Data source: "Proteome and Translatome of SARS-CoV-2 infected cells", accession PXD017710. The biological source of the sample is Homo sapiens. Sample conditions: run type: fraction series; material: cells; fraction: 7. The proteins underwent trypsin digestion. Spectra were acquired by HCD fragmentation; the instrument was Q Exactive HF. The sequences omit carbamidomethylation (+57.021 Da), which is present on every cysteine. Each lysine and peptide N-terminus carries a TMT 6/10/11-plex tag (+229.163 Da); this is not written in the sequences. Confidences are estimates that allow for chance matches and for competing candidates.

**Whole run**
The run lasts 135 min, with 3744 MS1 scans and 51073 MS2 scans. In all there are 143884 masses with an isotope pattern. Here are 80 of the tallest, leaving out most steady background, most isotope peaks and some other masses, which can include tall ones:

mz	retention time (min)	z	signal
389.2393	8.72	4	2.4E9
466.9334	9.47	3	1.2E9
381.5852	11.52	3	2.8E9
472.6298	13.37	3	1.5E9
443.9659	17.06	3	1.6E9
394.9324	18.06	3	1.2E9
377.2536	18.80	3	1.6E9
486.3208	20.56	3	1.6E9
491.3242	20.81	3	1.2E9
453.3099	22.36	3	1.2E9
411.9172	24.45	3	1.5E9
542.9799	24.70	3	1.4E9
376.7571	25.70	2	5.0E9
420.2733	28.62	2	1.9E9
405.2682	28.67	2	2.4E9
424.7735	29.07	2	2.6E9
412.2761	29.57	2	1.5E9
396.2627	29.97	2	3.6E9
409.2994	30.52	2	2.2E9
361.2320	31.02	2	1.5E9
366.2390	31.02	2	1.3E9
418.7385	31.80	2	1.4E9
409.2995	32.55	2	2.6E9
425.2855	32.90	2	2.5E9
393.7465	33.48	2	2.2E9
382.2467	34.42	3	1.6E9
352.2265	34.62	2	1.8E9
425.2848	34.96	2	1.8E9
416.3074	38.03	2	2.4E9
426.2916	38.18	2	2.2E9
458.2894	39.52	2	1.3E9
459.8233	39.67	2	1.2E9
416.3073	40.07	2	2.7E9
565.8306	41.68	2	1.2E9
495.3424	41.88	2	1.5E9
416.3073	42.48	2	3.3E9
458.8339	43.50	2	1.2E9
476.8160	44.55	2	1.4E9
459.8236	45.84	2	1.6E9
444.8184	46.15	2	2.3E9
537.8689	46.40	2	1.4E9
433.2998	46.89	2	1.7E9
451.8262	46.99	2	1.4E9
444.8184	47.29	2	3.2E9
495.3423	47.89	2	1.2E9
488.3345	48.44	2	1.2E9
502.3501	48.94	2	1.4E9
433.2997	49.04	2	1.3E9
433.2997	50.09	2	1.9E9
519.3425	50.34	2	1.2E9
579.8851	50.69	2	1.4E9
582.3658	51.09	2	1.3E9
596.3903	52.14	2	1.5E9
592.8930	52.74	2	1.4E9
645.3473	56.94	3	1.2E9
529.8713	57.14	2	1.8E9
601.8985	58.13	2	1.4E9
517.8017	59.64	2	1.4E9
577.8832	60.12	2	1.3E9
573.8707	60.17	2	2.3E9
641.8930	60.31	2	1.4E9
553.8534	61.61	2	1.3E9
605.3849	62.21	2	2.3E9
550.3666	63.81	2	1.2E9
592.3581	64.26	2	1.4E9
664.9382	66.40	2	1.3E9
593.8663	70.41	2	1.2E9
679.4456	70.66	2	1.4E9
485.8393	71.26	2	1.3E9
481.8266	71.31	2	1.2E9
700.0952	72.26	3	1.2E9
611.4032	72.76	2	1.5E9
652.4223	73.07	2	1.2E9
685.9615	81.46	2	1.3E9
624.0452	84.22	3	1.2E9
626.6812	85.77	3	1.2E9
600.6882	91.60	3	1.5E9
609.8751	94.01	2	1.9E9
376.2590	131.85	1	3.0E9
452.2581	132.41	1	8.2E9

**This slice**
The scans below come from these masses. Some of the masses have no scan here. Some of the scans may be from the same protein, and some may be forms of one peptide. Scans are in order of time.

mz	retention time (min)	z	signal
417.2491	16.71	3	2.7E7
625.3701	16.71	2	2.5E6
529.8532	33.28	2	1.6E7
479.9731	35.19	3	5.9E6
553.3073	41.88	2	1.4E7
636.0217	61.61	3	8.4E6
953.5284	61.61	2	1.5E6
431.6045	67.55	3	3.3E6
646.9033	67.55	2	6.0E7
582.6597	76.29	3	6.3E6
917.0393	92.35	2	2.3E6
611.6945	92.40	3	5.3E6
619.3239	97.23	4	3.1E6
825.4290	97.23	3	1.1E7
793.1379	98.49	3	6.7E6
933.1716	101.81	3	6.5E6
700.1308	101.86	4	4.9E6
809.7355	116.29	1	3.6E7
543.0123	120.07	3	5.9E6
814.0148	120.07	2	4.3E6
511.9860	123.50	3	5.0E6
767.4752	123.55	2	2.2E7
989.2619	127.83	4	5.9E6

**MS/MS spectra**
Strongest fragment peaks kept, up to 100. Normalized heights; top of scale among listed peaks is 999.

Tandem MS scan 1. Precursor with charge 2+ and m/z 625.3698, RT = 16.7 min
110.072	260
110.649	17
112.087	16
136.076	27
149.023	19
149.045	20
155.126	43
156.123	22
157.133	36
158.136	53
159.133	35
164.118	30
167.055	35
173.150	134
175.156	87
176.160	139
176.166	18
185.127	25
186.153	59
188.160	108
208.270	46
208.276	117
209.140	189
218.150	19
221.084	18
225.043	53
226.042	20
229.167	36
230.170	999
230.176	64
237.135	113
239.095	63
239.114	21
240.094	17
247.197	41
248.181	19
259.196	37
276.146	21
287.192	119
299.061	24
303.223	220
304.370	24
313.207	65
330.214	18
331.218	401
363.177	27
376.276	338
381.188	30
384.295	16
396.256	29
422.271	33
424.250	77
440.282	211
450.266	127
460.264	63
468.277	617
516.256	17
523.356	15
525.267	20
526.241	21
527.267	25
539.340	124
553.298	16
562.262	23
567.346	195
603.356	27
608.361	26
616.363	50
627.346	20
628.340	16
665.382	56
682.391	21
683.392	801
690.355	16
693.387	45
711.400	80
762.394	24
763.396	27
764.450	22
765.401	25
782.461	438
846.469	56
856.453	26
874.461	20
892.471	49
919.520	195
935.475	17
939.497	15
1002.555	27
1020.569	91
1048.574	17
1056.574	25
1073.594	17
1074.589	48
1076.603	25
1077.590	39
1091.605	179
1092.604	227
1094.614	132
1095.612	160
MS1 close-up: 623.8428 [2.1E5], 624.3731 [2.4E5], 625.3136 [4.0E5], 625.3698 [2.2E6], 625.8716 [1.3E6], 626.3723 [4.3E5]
Proposed peptide: THVGSYK, probability 98%
Source protein: G-rich sequence factor 1 (GRSF1, Q12849)
Labelled peaks: y1+ +K 376.276 | y2+ +Y 539.340 | y4+ +GS 683.392 | y5+ +V 782.461 | y6+ +H 919.520 | y6++ 460.264 | b1+ +T 331.218 | b2+ +H 468.277 | b3+ +V 567.346 | b5+ +GS 711.400 | b6+ +Y 874.461 | y3-H2O+ 608.361 | y4-H2O+ 665.382 | y5-H2O+ 764.450 | b2-H2O+ 450.266 | b5-H2O+ 693.387 | b6-H2O+ 856.453 | a1+ 303.223 | a2+ 440.282 | a6+ 846.469 | p-H2O++ 616.363 | HV-CO internal 209.140 | HV internal 237.135 | HVGS internal 381.188 | H immonium 110.072 | Y immonium 136.076 | whole tag 230.170

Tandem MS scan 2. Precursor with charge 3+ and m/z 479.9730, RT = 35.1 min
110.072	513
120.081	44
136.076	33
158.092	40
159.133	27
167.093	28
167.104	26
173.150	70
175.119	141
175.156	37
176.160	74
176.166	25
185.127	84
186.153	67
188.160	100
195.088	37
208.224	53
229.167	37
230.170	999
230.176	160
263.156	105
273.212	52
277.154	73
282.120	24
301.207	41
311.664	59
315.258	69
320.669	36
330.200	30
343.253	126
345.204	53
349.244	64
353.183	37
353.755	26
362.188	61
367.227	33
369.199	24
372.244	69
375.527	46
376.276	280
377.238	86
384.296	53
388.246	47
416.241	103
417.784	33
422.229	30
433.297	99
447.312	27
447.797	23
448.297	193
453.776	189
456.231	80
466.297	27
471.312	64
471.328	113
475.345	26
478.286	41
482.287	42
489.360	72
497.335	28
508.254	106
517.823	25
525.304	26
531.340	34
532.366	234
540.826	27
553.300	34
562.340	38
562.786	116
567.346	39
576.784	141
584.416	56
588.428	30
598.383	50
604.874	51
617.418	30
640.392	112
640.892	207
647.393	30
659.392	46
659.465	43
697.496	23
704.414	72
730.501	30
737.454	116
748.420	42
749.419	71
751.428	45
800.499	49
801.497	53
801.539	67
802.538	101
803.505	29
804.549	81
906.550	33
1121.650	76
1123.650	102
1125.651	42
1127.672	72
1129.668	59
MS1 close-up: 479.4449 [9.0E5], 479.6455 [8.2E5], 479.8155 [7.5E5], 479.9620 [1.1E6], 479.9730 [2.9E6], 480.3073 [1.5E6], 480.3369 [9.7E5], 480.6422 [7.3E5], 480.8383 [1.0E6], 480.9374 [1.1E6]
Proposed peptide: FKGDGVK, probability 90%
Source protein: Disabled homolog 2 (DAB2, P98082)
Labelled peaks: y1+ +K 376.276 | y2+ +V 475.345 | y3+ +G 532.366 | y4+ +D 647.393 | y5+ +G 704.414 | y6++ +K 531.340 | b1+ +F 377.238 | b4+ +KGD 906.550 | b4++ 453.776 | b5++ +G 482.287 | a1+ 349.244 | F immonium 120.081 | whole tag 230.170

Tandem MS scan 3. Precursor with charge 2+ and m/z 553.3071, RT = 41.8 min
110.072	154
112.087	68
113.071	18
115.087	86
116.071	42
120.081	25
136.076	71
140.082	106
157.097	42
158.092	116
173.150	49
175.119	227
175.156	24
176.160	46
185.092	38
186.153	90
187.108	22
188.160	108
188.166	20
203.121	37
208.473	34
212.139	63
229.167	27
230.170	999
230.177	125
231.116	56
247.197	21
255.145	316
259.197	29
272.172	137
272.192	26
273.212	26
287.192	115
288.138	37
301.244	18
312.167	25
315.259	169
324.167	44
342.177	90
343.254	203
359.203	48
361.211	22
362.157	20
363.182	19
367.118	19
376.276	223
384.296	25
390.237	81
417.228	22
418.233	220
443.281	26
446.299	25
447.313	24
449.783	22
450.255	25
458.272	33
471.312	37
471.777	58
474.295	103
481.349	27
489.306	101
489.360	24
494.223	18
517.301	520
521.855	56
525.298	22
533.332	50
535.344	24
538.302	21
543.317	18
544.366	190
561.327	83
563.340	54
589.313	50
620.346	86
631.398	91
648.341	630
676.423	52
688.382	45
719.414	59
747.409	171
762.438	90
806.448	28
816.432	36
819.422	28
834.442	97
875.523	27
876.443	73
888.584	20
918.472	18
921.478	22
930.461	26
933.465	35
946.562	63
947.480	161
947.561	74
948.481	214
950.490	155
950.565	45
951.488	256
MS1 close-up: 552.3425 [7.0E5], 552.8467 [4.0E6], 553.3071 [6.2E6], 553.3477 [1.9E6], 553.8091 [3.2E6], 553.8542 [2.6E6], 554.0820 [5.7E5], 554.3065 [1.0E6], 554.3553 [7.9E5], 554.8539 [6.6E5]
Proposed peptide: GMVMVSPR, probability 99%
Source protein: GTP-binding protein 1 (GTPBP1, O00178)
Labelled peaks: y1+ +R 175.119 | y2+ +P 272.172 | y3+ +S 359.203 | y4+ +V 458.272 | y5+ +M 589.313 | y6+ +V 688.382 | y7+ +M 819.422 | b1+ +G 287.192 | b2+ +M 418.233 | b3+ +V 517.301 | b4+ +M 648.341 | b5+ +V 747.409 | b6+ +S 834.442 | y1-NH3+ 158.092 | y2-NH3+ 255.145 | y3-NH3+ 342.177 | b6-H2O+ 816.432 | a1+ 259.197 | a2+ 390.237 | a3+ 489.306 | a4+ 620.346 | a5+ 719.414 | a6+ 806.448 | MVM internal 362.157 | R-NH3 immonium 112.087 | whole tag 230.170

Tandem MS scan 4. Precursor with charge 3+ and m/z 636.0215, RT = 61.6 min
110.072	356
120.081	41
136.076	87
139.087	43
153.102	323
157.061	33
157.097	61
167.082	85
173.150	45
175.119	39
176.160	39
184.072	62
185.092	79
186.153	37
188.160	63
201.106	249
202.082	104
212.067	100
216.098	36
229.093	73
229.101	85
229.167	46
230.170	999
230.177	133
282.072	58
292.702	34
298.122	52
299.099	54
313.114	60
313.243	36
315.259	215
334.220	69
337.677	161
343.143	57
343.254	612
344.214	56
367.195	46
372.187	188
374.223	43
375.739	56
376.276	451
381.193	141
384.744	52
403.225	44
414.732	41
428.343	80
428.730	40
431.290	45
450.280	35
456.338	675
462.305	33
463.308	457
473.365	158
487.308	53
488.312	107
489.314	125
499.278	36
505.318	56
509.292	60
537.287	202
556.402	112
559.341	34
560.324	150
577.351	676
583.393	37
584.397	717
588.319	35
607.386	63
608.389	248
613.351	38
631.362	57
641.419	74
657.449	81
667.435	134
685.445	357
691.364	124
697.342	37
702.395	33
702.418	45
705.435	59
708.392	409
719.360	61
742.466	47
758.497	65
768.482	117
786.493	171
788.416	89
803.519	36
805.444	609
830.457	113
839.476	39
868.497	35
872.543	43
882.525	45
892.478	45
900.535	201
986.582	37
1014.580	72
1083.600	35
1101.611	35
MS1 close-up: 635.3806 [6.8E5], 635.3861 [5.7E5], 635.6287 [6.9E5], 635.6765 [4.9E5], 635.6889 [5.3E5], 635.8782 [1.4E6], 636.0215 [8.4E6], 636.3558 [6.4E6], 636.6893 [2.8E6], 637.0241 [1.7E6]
Proposed peptide: LLQTTNNSPMNSK, probability 99%
Source protein: GTP-binding protein 1 (GTPBP1, O00178)
Labelled peaks: y1+ +K 376.276 | y2+ +S 463.308 | y3+ +N 577.351 | y4+ +M 708.392 | y5+ +P 805.444 | y5++ 403.225 | y6+ +S 892.478 | b1+ +L 343.254 | b2+ +L 456.338 | b3+ +Q 584.397 | b4+ +T 685.445 | b5+ +T 786.493 | b6+ +N 900.535 | b7+ +N 1014.580 | b8+ +S 1101.611 | y3-H2O+ 559.341 | y3-NH3+ 560.324 | y4-NH3+ 691.364 | y5-NH3+ 788.416 | b4-H2O+ 667.435 | b5-H2O+ 768.482 | b6-H2O+ 882.525 | b8-H2O+ 1083.600 | a1+ 315.259 | a2+ 428.343 | a3+ 556.402 | a4+ 657.449 | a5+ 758.497 | a6+ 872.543 | a7+ 986.582 | SP-CO internal 157.097 | SP-H2O internal 167.082 | NS-H2O internal 184.072 | SP internal 185.092 | PM-CO internal 201.106 | NS internal 202.082 | TN internal 216.098 | NN internal 229.093 | PM internal 229.101 | PMN internal 343.143 | whole tag 230.170

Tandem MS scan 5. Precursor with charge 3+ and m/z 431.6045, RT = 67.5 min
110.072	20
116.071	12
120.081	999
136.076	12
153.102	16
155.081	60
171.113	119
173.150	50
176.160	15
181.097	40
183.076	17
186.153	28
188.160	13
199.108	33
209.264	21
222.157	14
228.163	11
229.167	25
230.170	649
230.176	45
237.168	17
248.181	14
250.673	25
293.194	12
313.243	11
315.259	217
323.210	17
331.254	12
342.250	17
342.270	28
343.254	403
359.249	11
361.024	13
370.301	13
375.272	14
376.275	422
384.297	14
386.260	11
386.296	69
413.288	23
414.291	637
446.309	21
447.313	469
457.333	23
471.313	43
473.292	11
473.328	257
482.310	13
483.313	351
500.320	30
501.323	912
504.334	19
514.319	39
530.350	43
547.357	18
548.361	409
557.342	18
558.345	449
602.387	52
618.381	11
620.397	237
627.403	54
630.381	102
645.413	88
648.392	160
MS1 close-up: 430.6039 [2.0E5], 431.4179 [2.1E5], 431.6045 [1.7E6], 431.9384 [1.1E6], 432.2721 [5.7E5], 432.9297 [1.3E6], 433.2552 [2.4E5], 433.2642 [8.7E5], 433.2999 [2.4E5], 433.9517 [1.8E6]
Proposed peptide: IASFPTAK, probability 99%
Source protein: G-rich sequence factor 1 (GRSF1, Q12849)
Labelled peaks: y1+ +K 376.275 | y2+ +A 447.313 | y3+ +T 548.361 | y4+ +P 645.413 | y4++ 323.210 | b1+ +I 343.254 | b2+ +A 414.291 | b3+ +S 501.323 | b4+ +F 648.392 | y1-NH3+ 359.249 | y3-H2O+ 530.350 | y4-H2O+ 627.403 | b3-H2O+ 483.313 | b4-H2O+ 630.381 | a1+ 315.259 | a2+ 386.296 | a3+ 473.328 | a4+ 620.397 | PT-CO internal 171.113 | PT-H2O internal 181.097 | PT internal 199.108 | F immonium 120.081 | whole tag 230.170

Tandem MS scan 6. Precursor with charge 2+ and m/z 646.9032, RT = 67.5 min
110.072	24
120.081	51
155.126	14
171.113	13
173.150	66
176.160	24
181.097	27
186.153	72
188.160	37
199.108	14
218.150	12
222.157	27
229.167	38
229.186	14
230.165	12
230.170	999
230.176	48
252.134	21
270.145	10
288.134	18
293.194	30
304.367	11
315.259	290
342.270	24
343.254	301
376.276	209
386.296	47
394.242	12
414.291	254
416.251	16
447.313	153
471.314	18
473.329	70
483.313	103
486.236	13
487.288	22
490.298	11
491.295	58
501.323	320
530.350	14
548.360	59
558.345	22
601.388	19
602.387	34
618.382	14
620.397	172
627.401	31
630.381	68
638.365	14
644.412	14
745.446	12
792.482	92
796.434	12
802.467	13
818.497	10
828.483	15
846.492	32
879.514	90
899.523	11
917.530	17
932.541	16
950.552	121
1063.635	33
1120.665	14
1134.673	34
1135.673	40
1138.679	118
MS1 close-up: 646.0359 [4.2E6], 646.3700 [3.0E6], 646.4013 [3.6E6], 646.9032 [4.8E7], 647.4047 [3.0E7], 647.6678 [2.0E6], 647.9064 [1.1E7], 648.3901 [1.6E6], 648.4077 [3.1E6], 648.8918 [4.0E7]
Same neutral mass as scan 5, in a different charge state and at about the same time. Recurring here: scan 5's b1+, b2+, b3+, y1+, y2+ and y3+.
Proposed peptide: IASFPTAK, probability 99%
Source protein: G-rich sequence factor 1 (GRSF1, Q12849)
Labelled peaks: y1+ +K 376.276 | y2+ +A 447.313 | y3+ +T 548.360 | y5+ +FP 792.482 | y6+ +S 879.514 | y7+ +A 950.552 | b1+ +I 343.254 | b2+ +A 414.291 | b3+ +S 501.323 | b5+ +FP 745.446 | b6+ +T 846.492 | b7+ +A 917.530 | y3-H2O+ 530.350 | y4-H2O+ 627.401 | y7-H2O+ 932.541 | b3-H2O+ 483.313 | b4-H2O+ 630.381 | b6-H2O+ 828.483 | b7-H2O+ 899.523 | a1+ 315.259 | a2+ 386.296 | a3+ 473.329 | a6+ 818.497 | PT-CO internal 171.113 | PT-H2O internal 181.097 | PT internal 199.108 | PTA-H2O internal 252.134 | PTA internal 270.145 | F immonium 120.081 | whole tag 230.170

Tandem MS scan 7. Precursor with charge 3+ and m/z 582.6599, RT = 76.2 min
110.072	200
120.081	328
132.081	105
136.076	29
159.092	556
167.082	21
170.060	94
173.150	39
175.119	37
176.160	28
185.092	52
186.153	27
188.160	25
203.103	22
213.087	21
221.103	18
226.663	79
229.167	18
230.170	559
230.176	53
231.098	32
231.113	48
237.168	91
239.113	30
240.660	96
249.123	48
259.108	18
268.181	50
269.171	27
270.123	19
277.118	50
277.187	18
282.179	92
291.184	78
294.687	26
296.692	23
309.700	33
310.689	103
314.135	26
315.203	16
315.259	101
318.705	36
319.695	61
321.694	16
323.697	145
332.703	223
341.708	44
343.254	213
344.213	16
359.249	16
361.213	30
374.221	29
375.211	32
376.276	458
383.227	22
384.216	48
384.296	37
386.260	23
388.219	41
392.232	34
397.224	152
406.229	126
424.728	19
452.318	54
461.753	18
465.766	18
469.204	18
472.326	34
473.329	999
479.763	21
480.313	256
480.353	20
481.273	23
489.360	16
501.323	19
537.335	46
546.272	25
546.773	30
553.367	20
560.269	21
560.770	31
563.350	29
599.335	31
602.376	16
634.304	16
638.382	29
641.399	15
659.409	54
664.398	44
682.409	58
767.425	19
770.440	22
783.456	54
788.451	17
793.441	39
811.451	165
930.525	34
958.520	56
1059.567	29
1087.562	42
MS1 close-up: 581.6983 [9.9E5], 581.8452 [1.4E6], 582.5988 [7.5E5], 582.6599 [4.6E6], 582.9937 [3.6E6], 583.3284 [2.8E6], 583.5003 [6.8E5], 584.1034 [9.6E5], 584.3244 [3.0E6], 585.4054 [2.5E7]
Proposed peptide: IHTTEFEWPK, probability 99%
Source protein: Ribosome quality control complex subunit NEMF (NEMF, O60524)
Labelled peaks: y1+ +K 376.276 | y2+ +P 473.329 | y2++ 237.168 | y3+ +W 659.409 | y4+ +E 788.451 | b1+ +I 343.254 | b2+ +H 480.313 | b2++ 240.660 | b3++ +T 291.184 | b4+ +T 682.409 | b4++ 341.708 | b5+ +E 811.451 | b5++ 406.229 | b6+ +F 958.520 | b6++ 479.763 | b7+ +E 1087.562 | y1-NH3+ 359.249 | y3-H2O+ 641.399 | y3-NH3++ 321.694 | y4-H2O+ 770.440 | b3-H2O+ 563.350 | b3-H2O++ 282.179 | b4-H2O+ 664.398 | b4-H2O++ 332.703 | b5-H2O+ 793.441 | b5-H2O++ 397.224 | a1+ 315.259 | a2+ 452.318 | a3+ 553.367 | a5+ 783.456 | a6+ 930.525 | a7+ 1059.567 | TT-H2O internal 185.092 | TT internal 203.103 | TE-H2O internal 213.087 | HT-H2O internal 221.103 | TE internal 231.098 | HT internal 239.113 | EF-CO internal 249.123 | EF-H2O internal 259.108 | EF internal 277.118 | HTTE internal 469.204 | H immonium 110.072 | F immonium 120.081 | W immonium 159.092 | whole tag 230.170

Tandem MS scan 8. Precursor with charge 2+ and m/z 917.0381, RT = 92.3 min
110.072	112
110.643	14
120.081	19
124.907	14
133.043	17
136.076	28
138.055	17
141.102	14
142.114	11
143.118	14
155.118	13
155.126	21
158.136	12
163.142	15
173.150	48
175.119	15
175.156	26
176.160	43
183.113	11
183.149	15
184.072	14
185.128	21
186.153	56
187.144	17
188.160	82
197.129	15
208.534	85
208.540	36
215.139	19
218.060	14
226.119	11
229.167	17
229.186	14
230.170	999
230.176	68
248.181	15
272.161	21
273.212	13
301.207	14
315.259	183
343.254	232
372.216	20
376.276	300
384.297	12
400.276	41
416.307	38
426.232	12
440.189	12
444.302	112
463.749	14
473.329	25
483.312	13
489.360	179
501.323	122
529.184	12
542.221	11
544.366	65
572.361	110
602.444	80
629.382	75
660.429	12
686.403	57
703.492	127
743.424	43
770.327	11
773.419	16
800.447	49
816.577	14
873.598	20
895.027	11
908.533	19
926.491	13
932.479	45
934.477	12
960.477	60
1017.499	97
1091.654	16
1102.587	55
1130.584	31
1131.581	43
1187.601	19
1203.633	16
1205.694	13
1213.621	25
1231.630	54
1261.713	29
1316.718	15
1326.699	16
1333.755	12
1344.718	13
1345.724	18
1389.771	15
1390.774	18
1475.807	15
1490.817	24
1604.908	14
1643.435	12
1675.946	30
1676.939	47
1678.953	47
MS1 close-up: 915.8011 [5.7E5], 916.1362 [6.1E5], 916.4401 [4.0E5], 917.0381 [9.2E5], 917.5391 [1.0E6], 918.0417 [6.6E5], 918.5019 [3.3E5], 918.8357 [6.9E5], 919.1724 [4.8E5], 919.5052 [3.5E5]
Proposed peptide: LTGAGGGGCGITLLK, probability 99%
Source protein: Mevalonate kinase (MVK, Q03426)
Labelled peaks: y1+ +K 376.276 | y2+ +L 489.360 | y3+ +L 602.444 | y4+ +T 703.492 | y5+ +I 816.577 | y6+ +G 873.598 | y11+ 1261.713 | y13+ +GA 1389.771 | y14+ +T 1490.817 | b1+ +L 343.254 | b2+ +T 444.302 | b3+ +G 501.323 | b4+ +A 572.361 | b5+ +G 629.382 | b6+ +G 686.403 | b7+ +G 743.424 | b8+ +G 800.447 | b9+ +C 960.477 | b10+ +G 1017.499 | b11+ +I 1130.584 | b12+ +T 1231.630 | b13+ +L 1344.718 | b3-H2O+ 483.312 | b12-H2O+ 1213.621 | b13-H2O+ 1326.699 | a1+ 315.259 | a2+ 416.307 | a3+ 473.329 | a4+ 544.366 | a9+ 932.479 | a11+ 1102.587 | a12+ 1203.633 | a13+ 1316.718 | IT-CO internal 187.144 | IT-H2O internal 197.129 | IT internal 215.139 | GC internal 218.060 | GIT internal 272.161 | C(cam) immonium 133.043 | whole tag 230.170 | b11+ M+1 1131.581 | b13+ M+1 1345.724 | y13+ M+1 1390.774

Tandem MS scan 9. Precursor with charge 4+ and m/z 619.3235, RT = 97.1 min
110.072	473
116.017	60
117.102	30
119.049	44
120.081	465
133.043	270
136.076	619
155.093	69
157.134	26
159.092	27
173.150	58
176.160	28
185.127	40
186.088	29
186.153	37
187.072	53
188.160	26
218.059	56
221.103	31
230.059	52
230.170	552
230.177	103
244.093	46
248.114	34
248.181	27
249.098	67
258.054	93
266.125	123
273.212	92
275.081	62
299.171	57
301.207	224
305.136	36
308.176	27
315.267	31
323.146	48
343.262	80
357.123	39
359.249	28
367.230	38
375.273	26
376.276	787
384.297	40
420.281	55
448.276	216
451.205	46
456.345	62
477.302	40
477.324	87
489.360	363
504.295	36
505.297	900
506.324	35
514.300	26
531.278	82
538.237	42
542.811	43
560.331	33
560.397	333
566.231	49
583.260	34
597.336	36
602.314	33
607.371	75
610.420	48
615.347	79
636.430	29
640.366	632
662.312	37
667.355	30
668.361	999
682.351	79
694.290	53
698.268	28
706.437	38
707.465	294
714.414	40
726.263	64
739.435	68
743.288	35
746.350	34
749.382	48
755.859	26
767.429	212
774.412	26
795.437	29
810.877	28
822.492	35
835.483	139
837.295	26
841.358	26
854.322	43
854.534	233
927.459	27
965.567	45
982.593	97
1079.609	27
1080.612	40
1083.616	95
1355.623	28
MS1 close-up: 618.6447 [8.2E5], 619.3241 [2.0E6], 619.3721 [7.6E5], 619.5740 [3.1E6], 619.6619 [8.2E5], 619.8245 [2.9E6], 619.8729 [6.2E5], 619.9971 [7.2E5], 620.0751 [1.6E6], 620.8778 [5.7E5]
Proposed peptide: AFGYVCGGEGQHQFFAIK, probability 99%
Source protein: Disabled homolog 2 (DAB2, P98082)
Labelled peaks: y1+ +K 376.276 | y2+ +I 489.360 | y3+ +A 560.397 | y4+ +F 707.465 | y5+ +F 854.534 | y6+ +Q 982.593 | y7++ +H 560.331 | y12++ 774.412 | b1+ +A 301.207 | b2+ +F 448.276 | b3+ +G 505.297 | b4+ +Y 668.361 | b5+ +V 767.429 | b6+ +C 927.459 | b11+ 1355.623 | b13++ +HQ 810.877 | y1-NH3+ 359.249 | y6-NH3+ 965.567 | a1+ 273.212 | a2+ 420.281 | a3+ 477.302 | a4+ 640.366 | a5+ 739.435 | AI-CO internal 157.134 | AI internal 185.127 | GQ internal 186.088 | GE internal 187.072 | CG internal 218.059 | GGE internal 244.093 | QH internal 266.125 | CGG internal 275.081 | GQH internal 323.146 | GQHQ internal 451.205 | H immonium 110.072 | F immonium 120.081 | C(cam) immonium 133.043 | Y immonium 136.076 | whole tag 230.170

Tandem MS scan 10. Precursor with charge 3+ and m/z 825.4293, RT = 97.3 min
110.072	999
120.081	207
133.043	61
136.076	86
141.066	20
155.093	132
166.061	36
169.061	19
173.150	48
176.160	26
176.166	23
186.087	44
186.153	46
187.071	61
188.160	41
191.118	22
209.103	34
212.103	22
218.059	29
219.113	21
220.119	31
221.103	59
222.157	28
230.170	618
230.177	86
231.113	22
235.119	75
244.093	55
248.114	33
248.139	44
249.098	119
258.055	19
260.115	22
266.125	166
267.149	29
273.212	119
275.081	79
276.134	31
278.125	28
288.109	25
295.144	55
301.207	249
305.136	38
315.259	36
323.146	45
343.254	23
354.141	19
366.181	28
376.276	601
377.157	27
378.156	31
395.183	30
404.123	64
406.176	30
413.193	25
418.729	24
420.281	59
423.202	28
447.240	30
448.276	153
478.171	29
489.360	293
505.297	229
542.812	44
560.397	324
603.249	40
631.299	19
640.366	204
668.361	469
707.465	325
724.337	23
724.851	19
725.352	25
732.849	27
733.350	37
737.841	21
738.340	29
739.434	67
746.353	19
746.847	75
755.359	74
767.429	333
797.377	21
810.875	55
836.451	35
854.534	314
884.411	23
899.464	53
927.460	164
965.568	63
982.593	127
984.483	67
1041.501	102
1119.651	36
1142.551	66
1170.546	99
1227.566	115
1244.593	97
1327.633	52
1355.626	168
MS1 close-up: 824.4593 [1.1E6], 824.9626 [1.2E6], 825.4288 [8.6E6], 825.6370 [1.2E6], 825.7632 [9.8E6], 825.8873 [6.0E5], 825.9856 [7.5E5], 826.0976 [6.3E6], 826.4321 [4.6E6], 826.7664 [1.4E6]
The same neutral mass as scan 9, at another charge and at about the same time. Shared peaks include scan 9's b11+, b13++, y1+, y2+, y3+, y4+, y5+ and y6+.
Proposed peptide: AFGYVCGGEGQHQFFAIK, probability 99%
Source protein: Disabled homolog 2 (DAB2, P98082)
Labelled peaks: y1+ +K 376.276 | y2+ +I 489.360 | y3+ +A 560.397 | y4+ +F 707.465 | y5+ +F 854.534 | y6+ +Q 982.593 | y7+ +H 1119.651 | b1+ +A 301.207 | b2+ +F 448.276 | b3+ +G 505.297 | b4+ +Y 668.361 | b5+ +V 767.429 | b6+ +C 927.460 | b7+ +G 984.483 | b8+ +G 1041.501 | b9+ +E 1170.546 | b10+ +G 1227.566 | b11+ +Q 1355.626 | b12++ +H 746.847 | b13++ +Q 810.875 | b14++ +F 884.411 | y6-NH3+ 965.568 | b12-H2O++ 737.841 | a1+ 273.212 | a2+ 420.281 | a4+ 640.366 | a5+ 739.434 | a6+ 899.464 | a9+ 1142.551 | a11+ 1327.633 | GE-H2O internal 169.061 | GQ internal 186.087 | GE internal 187.071 | FA-CO internal 191.118 | CG internal 218.059 | FA internal 219.113 | GGE internal 244.093 | QF-CO internal 248.139 | QH internal 266.125 | FF-CO internal 267.149 | CGG internal 275.081 | QF internal 276.134 | FF internal 295.144 | GQH internal 323.146 | FFA internal 366.181 | CGGE internal 404.123 | HQF internal 413.193 | QFF internal 423.202 | H immonium 110.072 | F immonium 120.081 | C(cam) immonium 133.043 | Y immonium 136.076 | whole tag 230.170 | b12-H2O++ M+1 738.340

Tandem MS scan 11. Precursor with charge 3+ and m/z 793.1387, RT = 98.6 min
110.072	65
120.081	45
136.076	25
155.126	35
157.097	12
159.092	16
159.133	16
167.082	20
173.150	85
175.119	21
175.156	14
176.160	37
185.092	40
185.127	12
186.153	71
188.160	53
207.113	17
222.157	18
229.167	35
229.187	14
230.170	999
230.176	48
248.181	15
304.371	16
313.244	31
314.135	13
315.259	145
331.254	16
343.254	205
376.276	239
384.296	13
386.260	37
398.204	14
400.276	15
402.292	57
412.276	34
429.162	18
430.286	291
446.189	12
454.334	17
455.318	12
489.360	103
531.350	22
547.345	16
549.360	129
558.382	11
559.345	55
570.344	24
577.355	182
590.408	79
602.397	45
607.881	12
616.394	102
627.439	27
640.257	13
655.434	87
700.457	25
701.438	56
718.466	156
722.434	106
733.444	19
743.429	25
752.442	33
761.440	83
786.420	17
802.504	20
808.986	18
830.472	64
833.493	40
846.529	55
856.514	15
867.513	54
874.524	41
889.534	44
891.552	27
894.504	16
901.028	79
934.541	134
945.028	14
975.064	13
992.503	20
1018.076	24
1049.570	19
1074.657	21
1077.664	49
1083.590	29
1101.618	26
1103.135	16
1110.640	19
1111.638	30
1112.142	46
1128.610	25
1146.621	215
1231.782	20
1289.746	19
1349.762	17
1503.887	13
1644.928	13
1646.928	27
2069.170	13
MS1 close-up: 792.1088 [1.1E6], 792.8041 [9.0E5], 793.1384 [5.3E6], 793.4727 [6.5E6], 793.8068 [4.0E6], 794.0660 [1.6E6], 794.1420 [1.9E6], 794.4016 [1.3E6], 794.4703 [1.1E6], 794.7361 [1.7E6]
Proposed peptide: LSFPSIKPDTDQTLK, probability 99%
Source protein: Zinc finger protein ubi-d4 (DPF2, Q92785)
Labelled peaks: y1+ +K 376.276 | y2+ +L 489.360 | y3+ +T 590.408 | y4+ +Q 718.466 | y5+ +D 833.493 | y6+ +T 934.541 | y7+ +D 1049.570 | y8+ +P 1146.621 | y9+ +K 1503.887 | y9++ 752.442 | y10++ +I 808.986 | y12++ +PS 901.028 | y14++ +SF 1018.076 | b1+ +L 343.254 | b2+ +S 430.286 | b3+ +F 577.355 | b5+ +PS 761.440 | b6+ +I 874.524 | b7+ +K 1231.782 | b7++ 616.394 | b9++ +PD 722.434 | b11++ +TD 830.472 | b12++ +Q 894.504 | b13++ +T 945.028 | y4-H2O+ 700.457 | y4-NH3+ 701.438 | y8-H2O+ 1128.610 | b2-H2O+ 412.276 | b3-H2O+ 559.345 | b5-H2O+ 743.429 | b6-H2O+ 856.514 | b7-NH3++ 607.881 | a1+ 315.259 | a2+ 402.292 | a3+ 549.360 | a5+ 733.444 | a6+ 846.529 | PS-CO internal 157.097 | PS-H2O internal 167.082 | PS internal 185.092 | PDT internal 314.135 | PDTD internal 429.162 | TDQT internal 446.189 | KP internal 455.318 | SIK internal 558.382 | KPD internal 570.344 | PSIK internal 655.434 | PSIKPD internal 867.513 | F immonium 120.081 | whole tag 230.170

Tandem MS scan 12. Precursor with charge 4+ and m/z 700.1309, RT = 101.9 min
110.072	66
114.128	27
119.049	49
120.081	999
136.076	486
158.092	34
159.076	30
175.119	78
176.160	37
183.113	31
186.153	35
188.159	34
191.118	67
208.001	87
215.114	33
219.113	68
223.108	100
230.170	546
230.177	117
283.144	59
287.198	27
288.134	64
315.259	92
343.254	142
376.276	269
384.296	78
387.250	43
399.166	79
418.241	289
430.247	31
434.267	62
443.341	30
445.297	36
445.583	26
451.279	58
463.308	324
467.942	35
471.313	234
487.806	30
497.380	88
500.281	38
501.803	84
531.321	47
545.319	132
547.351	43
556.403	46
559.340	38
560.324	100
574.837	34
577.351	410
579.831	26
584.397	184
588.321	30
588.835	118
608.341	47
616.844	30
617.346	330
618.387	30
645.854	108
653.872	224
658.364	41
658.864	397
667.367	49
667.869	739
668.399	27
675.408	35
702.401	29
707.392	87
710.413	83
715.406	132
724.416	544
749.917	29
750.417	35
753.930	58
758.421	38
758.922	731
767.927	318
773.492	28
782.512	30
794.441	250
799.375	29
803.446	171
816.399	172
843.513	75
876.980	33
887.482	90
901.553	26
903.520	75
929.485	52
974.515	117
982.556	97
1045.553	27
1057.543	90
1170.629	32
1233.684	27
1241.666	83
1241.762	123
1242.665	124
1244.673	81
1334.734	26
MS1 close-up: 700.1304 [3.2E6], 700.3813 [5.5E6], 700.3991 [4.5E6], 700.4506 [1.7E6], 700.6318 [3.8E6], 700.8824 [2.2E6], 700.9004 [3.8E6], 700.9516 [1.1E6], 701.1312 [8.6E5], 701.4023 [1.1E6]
Proposed peptide: KGEQTSSGTLSAFASYFNSK, probability 99%
Source protein: Disabled homolog 2 (DAB2, P98082)
Labelled peaks: y1+ +K 376.276 | y2+ +S 463.308 | y3+ +N 577.351 | y4+ +F 724.416 | y5+ +Y 887.482 | y6+ +S 974.515 | y7+ +A 1045.553 | b3+ +KGE 773.492 | b3++ 387.250 | b4+ +Q 901.553 | b4++ 451.279 | b5++ +T 501.803 | b6++ +S 545.319 | b7++ +S 588.835 | b8+ +G 1233.684 | b8++ 617.346 | b9+ +T 1334.734 | b9++ 667.869 | b11++ +LS 767.927 | b12++ +A 803.446 | b13++ +F 876.980 | y2-H2O+ 445.297 | y3-H2O+ 559.340 | y3-NH3+ 560.324 | y4-NH3+ 707.392 | b7-H2O++ 579.831 | b8-H2O++ 608.341 | b9-H2O++ 658.864 | b10-H2O++ 715.406 | b11-H2O++ 758.922 | b12-H2O++ 794.441 | GT internal 159.076 | AF-CO internal 191.118 | AF internal 219.113 | F immonium 120.081 | Y immonium 136.076 | whole tag 230.170

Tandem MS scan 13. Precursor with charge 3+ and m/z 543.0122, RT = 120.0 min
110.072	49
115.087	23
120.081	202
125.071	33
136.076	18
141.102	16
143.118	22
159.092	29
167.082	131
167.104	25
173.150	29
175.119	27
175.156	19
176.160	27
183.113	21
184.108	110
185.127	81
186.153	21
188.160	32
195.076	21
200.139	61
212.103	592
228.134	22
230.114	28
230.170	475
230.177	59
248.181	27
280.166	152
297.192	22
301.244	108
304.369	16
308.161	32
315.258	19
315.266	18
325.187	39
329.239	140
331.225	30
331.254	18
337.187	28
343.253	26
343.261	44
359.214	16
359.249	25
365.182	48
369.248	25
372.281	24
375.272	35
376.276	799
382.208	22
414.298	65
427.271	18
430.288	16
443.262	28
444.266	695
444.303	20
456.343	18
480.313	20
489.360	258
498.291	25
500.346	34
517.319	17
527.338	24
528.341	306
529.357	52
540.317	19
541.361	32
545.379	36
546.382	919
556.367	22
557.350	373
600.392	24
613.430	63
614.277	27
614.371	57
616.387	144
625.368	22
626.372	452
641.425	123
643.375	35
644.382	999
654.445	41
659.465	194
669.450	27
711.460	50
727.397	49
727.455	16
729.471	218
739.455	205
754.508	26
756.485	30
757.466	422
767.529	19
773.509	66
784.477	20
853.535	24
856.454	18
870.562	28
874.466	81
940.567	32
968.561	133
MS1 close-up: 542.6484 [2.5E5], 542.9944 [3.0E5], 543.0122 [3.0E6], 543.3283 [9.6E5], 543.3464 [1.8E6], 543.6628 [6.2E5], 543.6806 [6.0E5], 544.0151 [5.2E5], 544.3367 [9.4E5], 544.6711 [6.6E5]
Proposed peptide: VDLSLPNIGIK, probability 99%
Source protein: Mevalonate kinase (MVK, Q03426)
Labelled peaks: y1+ +K 376.276 | y2+ +I 489.360 | y3+ +G 546.382 | y4+ +I 659.465 | y5+ +N 773.509 | y6+ +P 870.562 | b1+ +V 329.239 | b2+ +D 444.266 | b3+ +L 557.350 | b4+ +S 644.382 | b5+ +L 757.466 | b7+ +PN 968.561 | y1-NH3+ 359.249 | y5-NH3+ 756.485 | y6-NH3+ 853.535 | y6-NH3++ 427.271 | b4-H2O+ 626.372 | b5-H2O+ 739.455 | a1+ 301.244 | a3+ 529.357 | a4+ 616.387 | a5+ 729.471 | a7+ 940.567 | PN-CO internal 184.108 | NI-CO internal 200.139 | PN internal 212.103 | NI internal 228.134 | LPN internal 325.187 | PNIG internal 382.208 | whole tag 230.170

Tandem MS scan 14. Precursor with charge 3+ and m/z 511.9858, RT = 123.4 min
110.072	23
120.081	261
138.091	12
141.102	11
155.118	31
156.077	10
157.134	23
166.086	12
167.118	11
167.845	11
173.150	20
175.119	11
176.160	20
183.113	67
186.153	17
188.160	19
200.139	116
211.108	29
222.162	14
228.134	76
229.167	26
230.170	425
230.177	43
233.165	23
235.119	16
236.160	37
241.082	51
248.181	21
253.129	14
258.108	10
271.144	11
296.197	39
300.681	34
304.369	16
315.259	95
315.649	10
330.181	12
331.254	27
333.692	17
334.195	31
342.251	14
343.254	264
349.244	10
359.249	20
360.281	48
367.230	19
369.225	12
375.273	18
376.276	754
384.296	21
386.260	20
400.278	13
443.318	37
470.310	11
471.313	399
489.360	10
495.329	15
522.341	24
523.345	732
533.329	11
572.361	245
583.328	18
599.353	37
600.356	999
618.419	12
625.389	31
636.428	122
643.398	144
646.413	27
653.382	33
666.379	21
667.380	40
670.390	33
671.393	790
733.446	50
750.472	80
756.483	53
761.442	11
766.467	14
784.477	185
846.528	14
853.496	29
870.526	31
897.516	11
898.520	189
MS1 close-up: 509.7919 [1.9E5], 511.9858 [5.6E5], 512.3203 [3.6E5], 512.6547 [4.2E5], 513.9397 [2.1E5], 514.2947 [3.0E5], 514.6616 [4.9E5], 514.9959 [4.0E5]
Proposed peptide: LQEALNLFK, probability 99%
Source protein: Guanine nucleotide-binding protein G(s) subunit alpha isoforms short (GNAS, P63092)
Labelled peaks: y1+ +K 376.276 | y2+ +F 523.345 | y3+ +L 636.428 | y4+ +N 750.472 | b1+ +L 343.254 | b2+ +Q 471.313 | b3+ +E 600.356 | b4+ +A 671.393 | b5+ +L 784.477 | b6+ +N 898.520 | y1-NH3+ 359.249 | y3-H2O+ 618.419 | y4-NH3+ 733.446 | y4-NH3++ 367.230 | y5-NH3+ 846.528 | b3-NH3+ 583.328 | b4-H2O+ 653.382 | b5-H2O+ 766.467 | a1+ 315.259 | a2+ 443.318 | a3+ 572.361 | a4+ 643.398 | a5+ 756.483 | a6+ 870.526 | LN-CO internal 200.139 | LN internal 228.134 | QE internal 258.108 | F immonium 120.081 | whole tag 230.170

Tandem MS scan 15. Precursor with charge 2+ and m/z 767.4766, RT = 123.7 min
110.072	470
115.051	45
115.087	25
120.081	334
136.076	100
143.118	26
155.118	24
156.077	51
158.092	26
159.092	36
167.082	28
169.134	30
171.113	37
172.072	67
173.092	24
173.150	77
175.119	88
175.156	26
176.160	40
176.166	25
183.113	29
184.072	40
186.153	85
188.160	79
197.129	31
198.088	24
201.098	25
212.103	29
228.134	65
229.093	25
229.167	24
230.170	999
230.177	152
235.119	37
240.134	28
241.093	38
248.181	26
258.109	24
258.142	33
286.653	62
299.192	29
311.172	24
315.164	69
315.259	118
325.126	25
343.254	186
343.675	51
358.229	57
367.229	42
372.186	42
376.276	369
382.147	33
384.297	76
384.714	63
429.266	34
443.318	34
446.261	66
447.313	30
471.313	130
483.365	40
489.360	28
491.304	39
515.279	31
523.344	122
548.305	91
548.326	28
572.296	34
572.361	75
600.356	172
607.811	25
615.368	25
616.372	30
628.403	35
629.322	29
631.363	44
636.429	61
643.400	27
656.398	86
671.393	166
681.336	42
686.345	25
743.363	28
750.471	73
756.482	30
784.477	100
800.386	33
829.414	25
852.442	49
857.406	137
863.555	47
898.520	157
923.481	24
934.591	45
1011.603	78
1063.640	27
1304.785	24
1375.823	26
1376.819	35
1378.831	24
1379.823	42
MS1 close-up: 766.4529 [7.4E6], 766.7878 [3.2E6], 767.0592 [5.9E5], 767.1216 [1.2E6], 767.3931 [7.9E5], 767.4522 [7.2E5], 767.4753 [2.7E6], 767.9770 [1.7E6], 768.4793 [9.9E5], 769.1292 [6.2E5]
Same neutral mass as scan 14, at another charge and at about the same time. The peaks in common include that scan's b3+, b4+, b5+, b6+, y1+, y2+, y3+ and y4+.
Proposed peptide: LQEALNLFK, probability 99%
Source protein: Guanine nucleotide-binding protein G(s) subunit alpha isoforms short (GNAS, P63092)
Labelled peaks: y1+ +K 376.276 | y2+ +F 523.344 | y3+ +L 636.429 | y4+ +N 750.471 | y5+ +L 863.555 | y6+ +A 934.591 | y7+ +E 1063.640 | b1+ +L 343.254 | b2+ +Q 471.313 | b3+ +E 600.356 | b4+ +A 671.393 | b5+ +L 784.477 | b6+ +N 898.520 | b7+ +L 1011.603 | y4-NH3++ 367.229 | a1+ 315.259 | a2+ 443.318 | a3+ 572.361 | a4+ 643.400 | a5+ 756.482 | F immonium 120.081 | whole tag 230.170

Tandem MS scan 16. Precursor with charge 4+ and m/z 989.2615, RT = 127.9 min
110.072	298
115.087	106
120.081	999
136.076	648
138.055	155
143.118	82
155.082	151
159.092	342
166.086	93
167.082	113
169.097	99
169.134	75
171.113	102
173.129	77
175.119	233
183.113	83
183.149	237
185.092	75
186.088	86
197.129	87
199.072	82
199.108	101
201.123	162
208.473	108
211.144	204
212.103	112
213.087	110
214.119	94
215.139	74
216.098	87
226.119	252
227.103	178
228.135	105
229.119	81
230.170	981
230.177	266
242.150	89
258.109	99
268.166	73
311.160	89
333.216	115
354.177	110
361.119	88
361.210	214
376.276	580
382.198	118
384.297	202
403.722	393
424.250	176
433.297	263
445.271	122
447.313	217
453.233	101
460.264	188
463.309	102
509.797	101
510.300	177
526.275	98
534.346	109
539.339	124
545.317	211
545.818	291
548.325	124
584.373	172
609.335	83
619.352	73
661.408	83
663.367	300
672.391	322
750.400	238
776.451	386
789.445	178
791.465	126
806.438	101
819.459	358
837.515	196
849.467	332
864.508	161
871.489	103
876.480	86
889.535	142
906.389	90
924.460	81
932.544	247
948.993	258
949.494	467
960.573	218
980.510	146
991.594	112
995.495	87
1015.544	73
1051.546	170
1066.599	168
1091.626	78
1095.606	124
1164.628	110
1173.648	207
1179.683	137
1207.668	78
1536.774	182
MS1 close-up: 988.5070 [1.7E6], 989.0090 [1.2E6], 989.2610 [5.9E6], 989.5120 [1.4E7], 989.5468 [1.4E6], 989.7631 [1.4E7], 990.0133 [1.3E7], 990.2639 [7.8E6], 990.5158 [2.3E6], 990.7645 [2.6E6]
Proposed peptide: unassigned

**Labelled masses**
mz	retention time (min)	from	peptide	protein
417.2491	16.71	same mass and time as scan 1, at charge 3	THVGSYK	GRSF1
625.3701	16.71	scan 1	THVGSYK	GRSF1
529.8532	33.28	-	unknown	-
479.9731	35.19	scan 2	FKGDGVK	DAB2
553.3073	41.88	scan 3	GMVMVSPR	GTPBP1
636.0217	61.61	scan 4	LLQTTNNSPMNSK	GTPBP1
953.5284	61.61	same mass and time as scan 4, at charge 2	LLQTTNNSPMNSK	GTPBP1
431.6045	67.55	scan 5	IASFPTAK	GRSF1
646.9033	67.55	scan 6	IASFPTAK	GRSF1
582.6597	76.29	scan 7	IHTTEFEWPK	NEMF
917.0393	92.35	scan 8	LTGAGGGGCGITLLK	MVK
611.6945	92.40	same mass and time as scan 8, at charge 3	LTGAGGGGCGITLLK	MVK
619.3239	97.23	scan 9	AFGYVCGGEGQHQFFAIK	DAB2
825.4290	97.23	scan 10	AFGYVCGGEGQHQFFAIK	DAB2
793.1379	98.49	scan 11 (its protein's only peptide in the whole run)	LSFPSIKPDTDQTLK	DPF2 (rests on one peptide)
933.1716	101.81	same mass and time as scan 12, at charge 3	KGEQTSSGTLSAFASYFNSK	DAB2
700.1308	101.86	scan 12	KGEQTSSGTLSAFASYFNSK	DAB2
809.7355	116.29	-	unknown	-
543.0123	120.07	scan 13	VDLSLPNIGIK	MVK
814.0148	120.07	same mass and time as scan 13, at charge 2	VDLSLPNIGIK	MVK
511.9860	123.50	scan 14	LQEALNLFK	GNAS
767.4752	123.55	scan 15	LQEALNLFK	GNAS
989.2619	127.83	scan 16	unknown	-

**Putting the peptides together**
- Scans 1, 5 and 6: 2 peptides of G-rich sequence factor 1 (GRSF1, Q12849). These scans cover residues 331-337 and 341-348 of its 480 residues.
- Scans 2, 9, 10 and 12: 3 peptides of Disabled homolog 2 (DAB2, P98082). These scans cover residues 43-49, 133-150 and 670-689 of its 770 residues.
- Scans 3 and 4: 2 peptides of GTP-binding protein 1 (GTPBP1, O00178). These scans cover residues 476-483 and 573-585 of its 669 residues.
- Scans 8 and 13: 2 peptides of Mevalonate kinase (MVK, Q03426). These scans cover residues 49-59 and 331-345 of its 396 residues.